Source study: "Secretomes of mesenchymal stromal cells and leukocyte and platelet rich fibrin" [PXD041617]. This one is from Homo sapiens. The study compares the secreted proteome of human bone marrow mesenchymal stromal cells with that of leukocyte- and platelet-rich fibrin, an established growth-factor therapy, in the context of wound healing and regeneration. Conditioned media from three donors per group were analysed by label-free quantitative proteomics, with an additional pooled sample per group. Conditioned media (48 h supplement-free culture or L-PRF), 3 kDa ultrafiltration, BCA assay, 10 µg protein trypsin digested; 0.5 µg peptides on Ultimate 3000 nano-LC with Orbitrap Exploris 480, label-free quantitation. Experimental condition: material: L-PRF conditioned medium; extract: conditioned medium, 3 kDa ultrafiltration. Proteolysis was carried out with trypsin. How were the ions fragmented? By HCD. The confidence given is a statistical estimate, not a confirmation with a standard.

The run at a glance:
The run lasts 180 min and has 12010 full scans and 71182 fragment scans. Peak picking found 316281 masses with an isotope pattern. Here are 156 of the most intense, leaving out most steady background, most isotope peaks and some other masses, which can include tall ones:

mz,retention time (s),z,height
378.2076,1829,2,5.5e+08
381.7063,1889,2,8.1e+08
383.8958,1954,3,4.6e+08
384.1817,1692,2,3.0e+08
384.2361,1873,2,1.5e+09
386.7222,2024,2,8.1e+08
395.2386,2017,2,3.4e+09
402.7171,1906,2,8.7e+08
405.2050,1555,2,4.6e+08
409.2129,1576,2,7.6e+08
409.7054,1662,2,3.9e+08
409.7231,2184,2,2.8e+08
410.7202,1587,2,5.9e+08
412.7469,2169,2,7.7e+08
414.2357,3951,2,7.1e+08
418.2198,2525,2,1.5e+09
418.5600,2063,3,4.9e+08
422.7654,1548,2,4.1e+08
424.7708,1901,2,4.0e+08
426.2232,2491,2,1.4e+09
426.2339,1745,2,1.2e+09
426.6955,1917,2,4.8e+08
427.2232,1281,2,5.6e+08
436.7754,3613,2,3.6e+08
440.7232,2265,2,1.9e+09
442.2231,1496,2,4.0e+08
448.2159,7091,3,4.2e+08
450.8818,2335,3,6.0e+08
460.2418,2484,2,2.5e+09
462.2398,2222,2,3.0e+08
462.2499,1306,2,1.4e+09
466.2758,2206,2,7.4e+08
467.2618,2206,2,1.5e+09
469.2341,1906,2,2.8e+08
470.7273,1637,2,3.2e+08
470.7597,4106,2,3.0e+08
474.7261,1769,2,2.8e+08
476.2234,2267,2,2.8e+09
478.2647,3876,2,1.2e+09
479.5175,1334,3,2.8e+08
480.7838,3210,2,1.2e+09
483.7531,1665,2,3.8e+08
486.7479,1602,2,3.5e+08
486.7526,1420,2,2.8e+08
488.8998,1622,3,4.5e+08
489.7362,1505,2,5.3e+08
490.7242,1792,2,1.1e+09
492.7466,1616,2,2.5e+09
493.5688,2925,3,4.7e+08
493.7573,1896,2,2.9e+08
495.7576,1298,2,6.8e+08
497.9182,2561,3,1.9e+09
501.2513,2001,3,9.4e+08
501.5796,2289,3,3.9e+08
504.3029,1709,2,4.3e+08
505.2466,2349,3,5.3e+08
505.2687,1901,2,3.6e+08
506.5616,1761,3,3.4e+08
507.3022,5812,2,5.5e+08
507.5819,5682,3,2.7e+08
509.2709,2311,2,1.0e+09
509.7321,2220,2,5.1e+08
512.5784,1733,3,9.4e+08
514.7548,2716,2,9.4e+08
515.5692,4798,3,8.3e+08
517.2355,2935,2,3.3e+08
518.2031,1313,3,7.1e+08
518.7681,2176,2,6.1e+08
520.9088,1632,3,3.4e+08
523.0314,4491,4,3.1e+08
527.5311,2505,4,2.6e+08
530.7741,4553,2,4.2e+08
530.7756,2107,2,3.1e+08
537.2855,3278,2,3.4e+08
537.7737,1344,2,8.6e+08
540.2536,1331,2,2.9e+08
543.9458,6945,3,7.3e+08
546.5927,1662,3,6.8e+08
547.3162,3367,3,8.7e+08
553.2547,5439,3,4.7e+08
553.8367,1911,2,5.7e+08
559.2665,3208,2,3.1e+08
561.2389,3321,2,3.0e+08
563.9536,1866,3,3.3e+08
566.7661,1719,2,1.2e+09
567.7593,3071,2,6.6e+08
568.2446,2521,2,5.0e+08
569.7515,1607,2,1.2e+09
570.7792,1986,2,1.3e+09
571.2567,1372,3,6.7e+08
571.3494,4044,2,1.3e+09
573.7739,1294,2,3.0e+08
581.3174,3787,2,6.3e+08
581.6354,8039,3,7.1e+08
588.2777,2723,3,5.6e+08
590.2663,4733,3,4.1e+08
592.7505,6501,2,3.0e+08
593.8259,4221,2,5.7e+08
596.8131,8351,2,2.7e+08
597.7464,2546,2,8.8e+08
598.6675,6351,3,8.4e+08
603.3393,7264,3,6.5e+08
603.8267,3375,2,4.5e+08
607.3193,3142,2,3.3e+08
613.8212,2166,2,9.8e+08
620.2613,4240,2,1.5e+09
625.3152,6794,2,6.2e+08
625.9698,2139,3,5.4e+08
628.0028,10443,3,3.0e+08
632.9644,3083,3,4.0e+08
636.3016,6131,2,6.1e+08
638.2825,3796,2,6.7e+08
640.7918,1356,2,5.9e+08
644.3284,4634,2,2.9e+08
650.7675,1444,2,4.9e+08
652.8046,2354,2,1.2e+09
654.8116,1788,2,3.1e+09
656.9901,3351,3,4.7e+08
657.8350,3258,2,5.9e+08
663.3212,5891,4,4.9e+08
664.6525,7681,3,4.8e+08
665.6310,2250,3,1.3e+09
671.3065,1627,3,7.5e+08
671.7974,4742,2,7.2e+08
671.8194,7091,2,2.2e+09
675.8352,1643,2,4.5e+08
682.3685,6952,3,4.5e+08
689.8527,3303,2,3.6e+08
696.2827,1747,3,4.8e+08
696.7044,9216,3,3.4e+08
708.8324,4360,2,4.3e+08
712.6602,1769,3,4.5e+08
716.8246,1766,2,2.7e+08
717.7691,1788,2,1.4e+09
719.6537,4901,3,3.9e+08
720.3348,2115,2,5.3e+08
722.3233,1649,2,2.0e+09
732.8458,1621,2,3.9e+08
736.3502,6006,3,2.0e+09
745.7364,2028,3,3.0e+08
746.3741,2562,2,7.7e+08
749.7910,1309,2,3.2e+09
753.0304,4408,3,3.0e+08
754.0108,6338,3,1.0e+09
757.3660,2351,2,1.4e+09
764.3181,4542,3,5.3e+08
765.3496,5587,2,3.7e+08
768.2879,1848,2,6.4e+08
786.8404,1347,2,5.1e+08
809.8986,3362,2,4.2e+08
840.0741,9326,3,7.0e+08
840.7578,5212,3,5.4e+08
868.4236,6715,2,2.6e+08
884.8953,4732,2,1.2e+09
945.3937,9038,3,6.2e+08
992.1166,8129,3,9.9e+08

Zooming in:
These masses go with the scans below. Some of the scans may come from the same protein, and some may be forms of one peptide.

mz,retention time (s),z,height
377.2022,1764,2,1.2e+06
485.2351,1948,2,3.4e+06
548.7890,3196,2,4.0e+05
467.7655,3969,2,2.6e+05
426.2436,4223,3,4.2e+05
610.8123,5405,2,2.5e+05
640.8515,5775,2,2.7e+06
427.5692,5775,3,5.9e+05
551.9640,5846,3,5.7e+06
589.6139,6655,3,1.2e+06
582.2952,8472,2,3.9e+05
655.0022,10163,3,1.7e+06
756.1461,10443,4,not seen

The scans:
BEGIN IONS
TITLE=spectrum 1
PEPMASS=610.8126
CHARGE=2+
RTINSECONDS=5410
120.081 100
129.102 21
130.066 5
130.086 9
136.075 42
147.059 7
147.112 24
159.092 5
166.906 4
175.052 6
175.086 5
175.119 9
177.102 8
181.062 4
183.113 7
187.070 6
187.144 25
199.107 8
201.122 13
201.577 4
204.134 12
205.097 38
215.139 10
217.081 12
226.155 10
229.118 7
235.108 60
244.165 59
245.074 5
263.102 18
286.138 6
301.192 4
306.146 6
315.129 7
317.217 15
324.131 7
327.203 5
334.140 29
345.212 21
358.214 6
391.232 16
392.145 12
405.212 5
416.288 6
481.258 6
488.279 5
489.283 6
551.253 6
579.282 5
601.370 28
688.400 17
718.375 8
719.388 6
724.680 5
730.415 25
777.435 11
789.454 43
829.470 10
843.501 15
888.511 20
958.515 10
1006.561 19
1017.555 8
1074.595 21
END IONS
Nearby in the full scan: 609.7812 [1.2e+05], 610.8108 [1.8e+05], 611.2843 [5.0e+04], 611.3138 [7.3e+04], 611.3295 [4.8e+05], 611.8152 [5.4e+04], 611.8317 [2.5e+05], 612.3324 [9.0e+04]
Peaks accounted for: y1 147.112, y2 204.134, y3 317.217, y4 416.288, y5(2+) 244.165, y6 601.370, y6(2+) 301.192, y7 730.415, y8 829.470, y9 958.515, b2 263.102, b3 392.145, y1-H2O 129.102, y1-NH3 130.086, a2 235.108, int EV-CO 201.122, int EV 229.118, int ENA 315.129, Imm-F 120.081
Best hit: DFEVENAVLGK
Reliability: near certain, 99%
Other candidates: nothing close

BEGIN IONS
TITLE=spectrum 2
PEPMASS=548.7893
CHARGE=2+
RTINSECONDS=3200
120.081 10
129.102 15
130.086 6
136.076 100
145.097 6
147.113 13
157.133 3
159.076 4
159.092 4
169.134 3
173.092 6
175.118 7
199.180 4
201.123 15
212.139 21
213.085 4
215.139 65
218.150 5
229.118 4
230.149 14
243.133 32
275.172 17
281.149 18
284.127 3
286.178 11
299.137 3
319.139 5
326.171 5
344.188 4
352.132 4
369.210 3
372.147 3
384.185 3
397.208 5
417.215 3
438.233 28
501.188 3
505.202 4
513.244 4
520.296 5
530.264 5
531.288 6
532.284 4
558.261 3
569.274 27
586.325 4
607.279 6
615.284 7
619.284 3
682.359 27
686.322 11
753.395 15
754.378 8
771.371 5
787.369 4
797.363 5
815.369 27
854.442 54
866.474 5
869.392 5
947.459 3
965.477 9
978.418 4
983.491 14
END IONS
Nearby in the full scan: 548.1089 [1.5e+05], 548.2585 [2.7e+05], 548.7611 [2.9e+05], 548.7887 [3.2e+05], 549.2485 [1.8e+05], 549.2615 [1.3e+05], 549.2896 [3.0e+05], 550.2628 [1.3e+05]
Peaks accounted for: y1 147.113, y2 218.150, y3 275.172, y4 438.233, y5 569.274, y6 682.359, y7 753.395, y8 854.442, y9 983.491, b2 243.133, y1-H2O 129.102, y1-NH3 130.086, y2-NH3 201.123, y9-H2O 965.477, b3-H2O 326.171, b4-H2O 397.208, a2 215.139, int TA-CO 145.097, int TA 173.092, int TAL 286.178, int MYG 352.132, int TALM 417.215, Imm-Y 136.076
Best hit: LETALMYGAK
Reliability: near certain, 99%
Other candidates: nothing close

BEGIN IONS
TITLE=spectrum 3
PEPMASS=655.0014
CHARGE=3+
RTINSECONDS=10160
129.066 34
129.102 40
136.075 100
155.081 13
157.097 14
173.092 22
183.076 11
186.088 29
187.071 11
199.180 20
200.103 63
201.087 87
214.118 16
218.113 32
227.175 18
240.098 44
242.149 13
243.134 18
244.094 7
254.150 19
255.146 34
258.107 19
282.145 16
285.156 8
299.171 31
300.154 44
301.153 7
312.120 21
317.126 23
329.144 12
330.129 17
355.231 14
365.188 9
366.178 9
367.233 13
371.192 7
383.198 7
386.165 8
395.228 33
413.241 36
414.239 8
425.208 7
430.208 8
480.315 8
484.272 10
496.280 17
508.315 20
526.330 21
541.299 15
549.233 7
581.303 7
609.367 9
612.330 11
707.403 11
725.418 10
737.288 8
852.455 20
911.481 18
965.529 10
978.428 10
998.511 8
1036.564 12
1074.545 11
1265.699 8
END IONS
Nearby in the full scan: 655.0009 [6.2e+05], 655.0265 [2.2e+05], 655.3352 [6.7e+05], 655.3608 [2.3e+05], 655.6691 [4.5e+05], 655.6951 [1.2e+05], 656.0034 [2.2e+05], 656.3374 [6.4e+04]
Peaks accounted for: y2 218.113, b2 201.087, b3 300.154, b4 413.241, b7 725.418, b9 911.481, b10 1074.545, y2-H2O 200.103, y3-H2O 329.144, y3-NH3 330.129, b2-H2O 183.076, b3-H2O 282.145, b4-H2O 395.228, b5-H2O 508.315, b7-H2O 707.403, a2 173.092, int AGE-H2O 240.098, int AGE 258.107, int GQL 299.171, int MGQ 317.126, int LIQ 355.231, int LEQ 371.192, int QAGE 386.165, int MGQL 430.208, int QLLE 484.272, Imm-Y 136.075
Best hit: EAVLIQAGEYMGQLLEQA
Reliability: very likely, 90%
Other candidates: nothing close

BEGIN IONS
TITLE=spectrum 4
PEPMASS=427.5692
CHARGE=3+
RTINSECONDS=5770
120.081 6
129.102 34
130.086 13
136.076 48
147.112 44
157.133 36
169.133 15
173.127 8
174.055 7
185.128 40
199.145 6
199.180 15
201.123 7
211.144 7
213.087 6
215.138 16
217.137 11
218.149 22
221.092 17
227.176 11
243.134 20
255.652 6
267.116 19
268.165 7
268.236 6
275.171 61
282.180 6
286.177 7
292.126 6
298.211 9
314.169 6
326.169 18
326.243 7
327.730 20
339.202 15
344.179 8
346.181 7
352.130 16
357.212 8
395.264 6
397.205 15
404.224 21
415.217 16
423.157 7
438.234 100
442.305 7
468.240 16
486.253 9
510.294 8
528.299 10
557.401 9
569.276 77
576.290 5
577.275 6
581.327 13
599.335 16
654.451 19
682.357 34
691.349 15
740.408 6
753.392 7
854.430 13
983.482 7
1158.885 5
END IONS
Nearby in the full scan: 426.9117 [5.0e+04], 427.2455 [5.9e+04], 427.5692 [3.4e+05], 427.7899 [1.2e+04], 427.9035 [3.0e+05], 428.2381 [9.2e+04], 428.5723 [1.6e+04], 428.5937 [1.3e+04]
Relative to scan 2, the neutral mass is about 184.12 Da heavier. Recurring here: scan 2's y1, y2, y3, y4, y5, y6, y7 and y9.
Peaks accounted for: y1 147.112, y2 218.149, y3 275.171, y4 438.234, y5 569.276, y6 682.357, y7 753.392, y9 983.482, b2 185.128, b3 298.211, b5 528.299, b6 599.335, y1-H2O 129.102, y1-NH3 130.086, y2-NH3 201.123, b5-H2O 510.294, b6-H2O 581.327, a2 157.133, int LE-CO 215.138, int YG 221.092, int LE 243.134, int TAL-H2O 268.165, int TAL 286.177, int YGA 292.126, int ALE 314.169, int LET-H2O 326.169, int LET 344.179, int MYG 352.130, int ALET 415.217, Imm-Y 136.076
Best hit: LALETALMYGAK
Reliability: near certain, 99%
Other candidates: nothing close

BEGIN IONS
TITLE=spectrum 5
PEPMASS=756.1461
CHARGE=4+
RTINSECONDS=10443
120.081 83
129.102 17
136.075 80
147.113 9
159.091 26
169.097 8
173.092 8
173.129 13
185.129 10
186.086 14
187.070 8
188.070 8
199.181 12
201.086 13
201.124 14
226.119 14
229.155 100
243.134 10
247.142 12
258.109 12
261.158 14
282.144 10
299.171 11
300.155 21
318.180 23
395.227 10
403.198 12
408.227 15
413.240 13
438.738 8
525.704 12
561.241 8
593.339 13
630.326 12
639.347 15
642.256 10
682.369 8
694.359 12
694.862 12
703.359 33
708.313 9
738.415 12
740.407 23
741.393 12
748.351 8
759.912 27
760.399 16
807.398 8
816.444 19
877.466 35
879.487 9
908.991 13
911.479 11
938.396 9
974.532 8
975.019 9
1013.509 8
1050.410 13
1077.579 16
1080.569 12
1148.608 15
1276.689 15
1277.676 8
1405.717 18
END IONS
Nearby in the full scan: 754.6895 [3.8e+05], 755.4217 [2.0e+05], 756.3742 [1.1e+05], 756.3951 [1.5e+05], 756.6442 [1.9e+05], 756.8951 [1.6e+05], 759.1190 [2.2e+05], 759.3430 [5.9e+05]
Relative to scan 3, this peptide measures about 1058.57 Da heavier. The peaks in common include that scan's b2, b3, b4 and b9. Shifted by that mass: scan 3's y2 to 1276.689 (y11 here).
Peaks accounted for: y5 593.339, y6 740.407, y7 877.466, y9 1077.579, y10 1148.608, y11 1276.689, y12 1405.717, y12(2+) 703.359, y13(2+) 759.912, y14(2+) 816.444, y16(2+) 908.991, b2 201.086, b3 300.155, b4 413.240, b9 911.479, y11-NH3(2+) 630.326, y12-H2O(2+) 694.359, b3-H2O 282.144, b4-H2O 395.227, a2 173.092, int SL-CO 173.129, int GQ 186.086, int GE 187.070, int SL 201.124, int LE 243.134, int FV 247.142, int EQ 258.109, int GQL 299.171, Imm-F 120.081, Imm-Y 136.075, y12-H2O(2+) isotope 694.862
Best hit: EAVLIQAGEYMGQLLEQASLHFFVTAR
Reliability: near certain, 99%
Other candidates: nothing close

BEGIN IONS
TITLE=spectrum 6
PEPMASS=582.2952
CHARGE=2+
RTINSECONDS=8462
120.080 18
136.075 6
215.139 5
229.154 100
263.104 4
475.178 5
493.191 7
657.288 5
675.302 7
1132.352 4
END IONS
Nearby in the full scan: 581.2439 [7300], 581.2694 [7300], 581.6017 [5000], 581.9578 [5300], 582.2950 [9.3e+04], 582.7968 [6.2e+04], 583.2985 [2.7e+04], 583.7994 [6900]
Peaks accounted for: y2 229.154, b4 493.191, b4-H2O 475.178, b6-H2O 675.302, int TL 215.139, int FD 263.104, Imm-F 120.080
Best hit: ETFDVTLEPL
Reliability: toss-up, 60%
Other candidates: other (toss-up, 40%)

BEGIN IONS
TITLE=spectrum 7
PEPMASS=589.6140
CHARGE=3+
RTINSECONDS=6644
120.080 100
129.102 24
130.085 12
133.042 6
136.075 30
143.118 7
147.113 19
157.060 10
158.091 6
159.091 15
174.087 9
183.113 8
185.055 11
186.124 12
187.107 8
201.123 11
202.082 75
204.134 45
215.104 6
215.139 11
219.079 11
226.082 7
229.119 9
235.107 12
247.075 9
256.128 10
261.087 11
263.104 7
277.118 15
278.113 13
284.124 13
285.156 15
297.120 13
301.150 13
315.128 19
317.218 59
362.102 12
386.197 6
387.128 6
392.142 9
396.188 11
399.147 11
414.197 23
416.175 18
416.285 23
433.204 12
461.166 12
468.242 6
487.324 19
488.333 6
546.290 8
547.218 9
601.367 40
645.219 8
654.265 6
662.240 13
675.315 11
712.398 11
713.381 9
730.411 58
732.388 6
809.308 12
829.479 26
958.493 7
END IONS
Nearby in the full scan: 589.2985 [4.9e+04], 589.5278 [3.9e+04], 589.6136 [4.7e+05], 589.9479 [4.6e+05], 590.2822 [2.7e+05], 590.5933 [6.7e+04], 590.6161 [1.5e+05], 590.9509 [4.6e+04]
Compared with scan 1, the neutral mass is about 546.21 Da heavier. Shared peaks include scan 1's y1, y2, y3, y4, y6, y7 and y8. Shifted by that mass: that scan's b2 to 809.308 (b7 here).
Peaks accounted for: y1 147.113, y2 204.134, y3 317.218, y4 416.285, y5 487.324, y6 601.367, y7 730.411, y8 829.479, b2 202.082, b3 301.150, b4 416.175, b5 547.218, b6 662.240, b7 809.308, y1-H2O 129.102, y1-NH3 130.085, y2-H2O 186.124, y2-NH3 187.107, y7-H2O 712.398, y7-NH3 713.381, b2-NH3 185.055, b3-NH3 284.124, b4-NH3 399.147, b6-NH3 645.219, a2 174.087, int EV-CO 201.123, int VD 215.104, int DM-CO 219.079, int EV 229.119, int DF-CO 235.107, int DM 247.075, int DF 263.104, int FE 277.118, int NAV 285.156, int ENA-H2O 297.120, int ENA 315.128, int DMD 362.102, int DFE 392.142, int VENA 414.197, int VDMD 461.166, Imm-F 120.080
Best hit: SNVDMDFEVENAVLGK
Reliability: near certain, 99%
Other candidates: nothing close

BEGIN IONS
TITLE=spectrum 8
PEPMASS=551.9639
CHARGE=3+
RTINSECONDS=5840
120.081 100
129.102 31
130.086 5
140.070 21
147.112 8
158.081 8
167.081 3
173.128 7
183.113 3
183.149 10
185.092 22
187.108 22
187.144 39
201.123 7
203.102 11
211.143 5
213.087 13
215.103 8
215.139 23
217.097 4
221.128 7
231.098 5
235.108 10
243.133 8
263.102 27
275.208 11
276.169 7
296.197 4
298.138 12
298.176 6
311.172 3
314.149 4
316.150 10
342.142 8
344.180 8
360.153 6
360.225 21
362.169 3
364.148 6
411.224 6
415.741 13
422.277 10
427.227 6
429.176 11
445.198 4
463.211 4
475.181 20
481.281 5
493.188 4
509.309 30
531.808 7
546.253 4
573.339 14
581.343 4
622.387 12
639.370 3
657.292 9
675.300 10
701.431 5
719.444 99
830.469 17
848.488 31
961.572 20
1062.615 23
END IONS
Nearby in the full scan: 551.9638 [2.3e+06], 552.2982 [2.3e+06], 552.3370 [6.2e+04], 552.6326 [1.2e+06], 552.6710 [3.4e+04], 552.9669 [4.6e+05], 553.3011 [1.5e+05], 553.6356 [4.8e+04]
Peaks accounted for: y1 147.112, y2 275.208, y3 422.277, y4 509.309, y5 622.387, y6 719.444, y6(2+) 360.225, y7 848.488, y8 961.572, y8(2+) 481.281, y9 1062.615, y9(2+) 531.808, y10(2+) 581.343, b2 231.098, b4 493.188, y1-H2O 129.102, y1-NH3 130.086, y6-H2O 701.431, y7-H2O 830.469, y7-H2O(2+) 415.741, b2-H2O 213.087, b3-H2O 360.153, b4-H2O 475.181, b6-H2O 675.300, a2 203.102, int VT-CO 173.128, int VT-H2O 183.113, int PL-CO 183.149, int DV-CO 187.108, int TL-CO 187.144, int VT 201.123, int PL 211.143, int DV 215.103, int TL 215.139, int SF-H2O 217.097, int SF 235.108, int LE 243.133, int FD 263.102, int FK 276.169, int DVT-H2O 298.138, int PLS 298.176, int DVT 316.150, int TLE 344.180, int FDV 362.169, int TFD 364.148, int PLSFK 573.339, Imm-F 120.081
Best hit: ETFDVTLEPLSFKK
Reliability: near certain, 99%
Other candidates: nothing close

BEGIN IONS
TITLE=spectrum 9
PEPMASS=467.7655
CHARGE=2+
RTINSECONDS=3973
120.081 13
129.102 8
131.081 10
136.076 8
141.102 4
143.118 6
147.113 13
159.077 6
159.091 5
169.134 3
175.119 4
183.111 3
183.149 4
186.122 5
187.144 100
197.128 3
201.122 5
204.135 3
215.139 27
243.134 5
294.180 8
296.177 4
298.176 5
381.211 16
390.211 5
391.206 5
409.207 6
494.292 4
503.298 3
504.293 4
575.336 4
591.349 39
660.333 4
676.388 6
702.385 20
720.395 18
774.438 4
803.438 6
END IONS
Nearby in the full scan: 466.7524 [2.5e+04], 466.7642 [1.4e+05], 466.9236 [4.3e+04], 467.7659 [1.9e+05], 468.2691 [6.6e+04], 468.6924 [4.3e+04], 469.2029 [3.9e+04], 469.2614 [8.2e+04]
Peaks accounted for: y1 147.113, y2 294.180, y3 381.211, y4 494.292, y5 591.349, y5(2+) 296.177, y6 720.395, b2 215.139, y1-H2O 129.102, y6-H2O 702.385, b2-H2O 197.128, a2 187.144, int LS-H2O 183.111, int LS 201.122, int LE 243.134, int PLS 298.176, Imm-F 120.081
Best hit: TLEPLSFK
Reliability: near certain, 99%
Other candidates: nothing close

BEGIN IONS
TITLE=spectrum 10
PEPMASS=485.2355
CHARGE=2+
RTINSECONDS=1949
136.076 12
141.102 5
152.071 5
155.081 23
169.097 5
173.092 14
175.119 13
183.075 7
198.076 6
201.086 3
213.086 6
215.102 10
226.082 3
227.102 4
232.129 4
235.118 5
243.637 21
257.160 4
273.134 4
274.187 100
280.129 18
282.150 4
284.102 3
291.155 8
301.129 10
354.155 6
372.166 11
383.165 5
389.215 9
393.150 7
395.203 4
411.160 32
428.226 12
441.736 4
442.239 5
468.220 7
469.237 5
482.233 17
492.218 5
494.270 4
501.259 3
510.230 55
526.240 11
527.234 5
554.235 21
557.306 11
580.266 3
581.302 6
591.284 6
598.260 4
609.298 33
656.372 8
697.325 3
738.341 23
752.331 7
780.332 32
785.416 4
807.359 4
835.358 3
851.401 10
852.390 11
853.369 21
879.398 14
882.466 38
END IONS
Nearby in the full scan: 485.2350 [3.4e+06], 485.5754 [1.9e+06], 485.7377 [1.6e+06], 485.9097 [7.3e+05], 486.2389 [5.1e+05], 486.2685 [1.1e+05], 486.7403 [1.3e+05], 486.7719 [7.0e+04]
Peaks accounted for: y2 232.129, b4 411.160, b5 510.230, b6 609.298, b7 738.341, b8 852.390, y2-NH3 215.102, b4-H2O 393.150, b5-H2O 492.218, b6-H2O 591.284, b8-NH3 835.358, a4 383.165, a5 482.233, a6 581.302, int GTHV 395.203
Best hit: DGTHVVENV
Reliability: near certain, 99%
Other candidates: nothing close

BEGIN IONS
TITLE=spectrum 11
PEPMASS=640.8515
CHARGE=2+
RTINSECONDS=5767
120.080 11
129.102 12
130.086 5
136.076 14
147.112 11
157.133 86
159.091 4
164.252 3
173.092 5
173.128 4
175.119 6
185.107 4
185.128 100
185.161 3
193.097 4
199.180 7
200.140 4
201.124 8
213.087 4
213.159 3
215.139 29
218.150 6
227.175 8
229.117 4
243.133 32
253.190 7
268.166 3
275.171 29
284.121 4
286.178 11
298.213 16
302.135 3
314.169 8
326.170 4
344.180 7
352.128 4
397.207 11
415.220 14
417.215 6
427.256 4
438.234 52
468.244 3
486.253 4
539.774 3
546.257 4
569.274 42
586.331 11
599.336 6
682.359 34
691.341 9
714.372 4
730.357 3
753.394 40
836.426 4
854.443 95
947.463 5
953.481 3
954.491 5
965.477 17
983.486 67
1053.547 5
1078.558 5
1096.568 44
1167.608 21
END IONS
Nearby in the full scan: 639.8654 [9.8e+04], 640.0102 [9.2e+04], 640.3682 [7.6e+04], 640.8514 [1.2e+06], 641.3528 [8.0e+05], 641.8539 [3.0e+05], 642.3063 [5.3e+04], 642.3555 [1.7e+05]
The same neutral mass as scan 4, in a different charge state and at about the same time. Shared peaks include that scan's y1, y2, y3, y4, y5, y6, y7 and y9.
Peaks accounted for: y1 147.112, y2 218.150, y3 275.171, y4 438.234, y5 569.274, y6 682.359, y7 753.394, y8 854.443, y9 983.486, y10 1096.568, y11 1167.608, b2 185.128, b3 298.213, b4 427.256, b6 599.336, y1-H2O 129.102, y1-NH3 130.086, y2-H2O 200.140, y2-NH3 201.124, y8-H2O 836.426, y9-H2O 965.477, y10-H2O 1078.558, a2 157.133, int TA 173.092, int LE-CO 215.139, int LE 243.133, int TAL-H2O 268.166, int ETA-H2O 284.121, int TAL 286.178, int ETA 302.135, int ALE 314.169, int LET-H2O 326.170, int LET 344.180, int ALET 415.220, int TALM 417.215, Imm-Y 136.076
Best hit: LALETALMYGAK
Reliability: near certain, 99%
Other candidates: nothing close

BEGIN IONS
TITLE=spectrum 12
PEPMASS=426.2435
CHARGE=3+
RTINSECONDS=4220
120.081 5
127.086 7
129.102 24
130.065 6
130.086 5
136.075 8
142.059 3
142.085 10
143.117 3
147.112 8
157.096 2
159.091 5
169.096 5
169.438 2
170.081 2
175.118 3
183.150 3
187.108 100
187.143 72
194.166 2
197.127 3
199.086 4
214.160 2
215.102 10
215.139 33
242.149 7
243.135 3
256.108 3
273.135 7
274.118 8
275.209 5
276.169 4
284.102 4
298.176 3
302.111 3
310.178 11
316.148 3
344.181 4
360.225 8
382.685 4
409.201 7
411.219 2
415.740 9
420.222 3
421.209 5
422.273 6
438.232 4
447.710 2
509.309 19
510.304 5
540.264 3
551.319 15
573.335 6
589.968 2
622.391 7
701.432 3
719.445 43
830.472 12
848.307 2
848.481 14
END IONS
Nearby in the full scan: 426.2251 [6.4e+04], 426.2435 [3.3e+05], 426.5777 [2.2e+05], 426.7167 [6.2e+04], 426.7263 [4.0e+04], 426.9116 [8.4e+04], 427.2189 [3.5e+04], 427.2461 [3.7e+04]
Against scan 8, this peptide measures about 377.16 Da lighter. Recurring here: that scan's y1, y2, y3, y4, y5, y6, y6(2+) and y7.
Peaks accounted for: y1 147.112, y2 275.209, y3 422.273, y4 509.309, y5 622.391, y6 719.445, y6(2+) 360.225, y7 848.481, b2 215.102, b3 316.148, y1-H2O 129.102, y1-NH3 130.086, y6-H2O 701.432, y7-H2O 830.472, y7-H2O(2+) 415.740, b4-H2O 411.219, b5-H2O 540.264, a2 187.108, int TL-CO 187.143, int TL-H2O 197.127, int TL 215.139, int LE 243.135, int FK 276.169, int PLS 298.176, int TLE 344.181, int PLSFK 573.335, Imm-F 120.081
Best hit: DVTLEPLSFKK
Reliability: near certain, 99%
Other candidates: nothing close

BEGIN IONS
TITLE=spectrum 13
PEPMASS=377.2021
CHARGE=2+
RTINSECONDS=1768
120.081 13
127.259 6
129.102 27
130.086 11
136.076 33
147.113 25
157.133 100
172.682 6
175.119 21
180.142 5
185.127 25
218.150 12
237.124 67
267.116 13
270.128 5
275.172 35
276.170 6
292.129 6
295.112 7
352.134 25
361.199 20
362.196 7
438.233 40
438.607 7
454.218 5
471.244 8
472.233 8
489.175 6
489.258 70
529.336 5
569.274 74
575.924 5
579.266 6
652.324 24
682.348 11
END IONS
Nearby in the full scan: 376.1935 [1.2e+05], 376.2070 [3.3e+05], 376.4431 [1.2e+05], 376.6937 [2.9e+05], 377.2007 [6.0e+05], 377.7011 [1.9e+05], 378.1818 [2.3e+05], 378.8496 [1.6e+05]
Against scan 2, the neutral mass is about 343.17 Da lighter. Shared peaks include that scan's y1, y2, y3, y4, y5 and y6.
Peaks accounted for: y1 147.113, y2 218.150, y3 275.172, y4 438.233, y5 569.274, y6 682.348, b2 185.127, y1-H2O 129.102, y1-NH3 130.086, a2 157.133, int MY-CO 267.116, int YGA 292.129, int MY 295.112, int MYG 352.134, Imm-Y 136.076
Best hit: ALMYGAK
Reliability: near certain, 99%
Other candidates: nothing close

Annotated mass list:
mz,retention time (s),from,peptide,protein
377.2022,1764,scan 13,ALMYGAK,F13A1
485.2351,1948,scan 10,DGTHVVENV,F13A1
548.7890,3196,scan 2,LETALMYGAK,F13A1
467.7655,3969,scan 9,TLEPLSFK,F13A1
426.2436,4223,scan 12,DVTLEPLSFKK,F13A1
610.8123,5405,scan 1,DFEVENAVLGK,F13A1
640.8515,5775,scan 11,LALETALMYGAK,F13A1
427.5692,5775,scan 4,LALETALMYGAK,F13A1
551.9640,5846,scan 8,ETFDVTLEPLSFKK,F13A1
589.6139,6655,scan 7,SNVDMDFEVENAVLGK,F13A1
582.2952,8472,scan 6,ETFDVTLEPL (uncertain),"F13A1, if the peptide is right"
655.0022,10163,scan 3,EAVLIQAGEYMGQLLEQA,F13A1
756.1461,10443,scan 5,EAVLIQAGEYMGQLLEQASLHFFVTAR,F13A1

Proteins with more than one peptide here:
- Scans 1, 2, 3, 4, 5, 7, 8, 9, 10, 11, 12 and 13: 11 peptides of Coagulation factor XIII A chain (F13A1, P00488). These scans cover residues 448-456, 493-504, 517-532 and 572-612 of its 732 residues. Scan 6 may belong here too.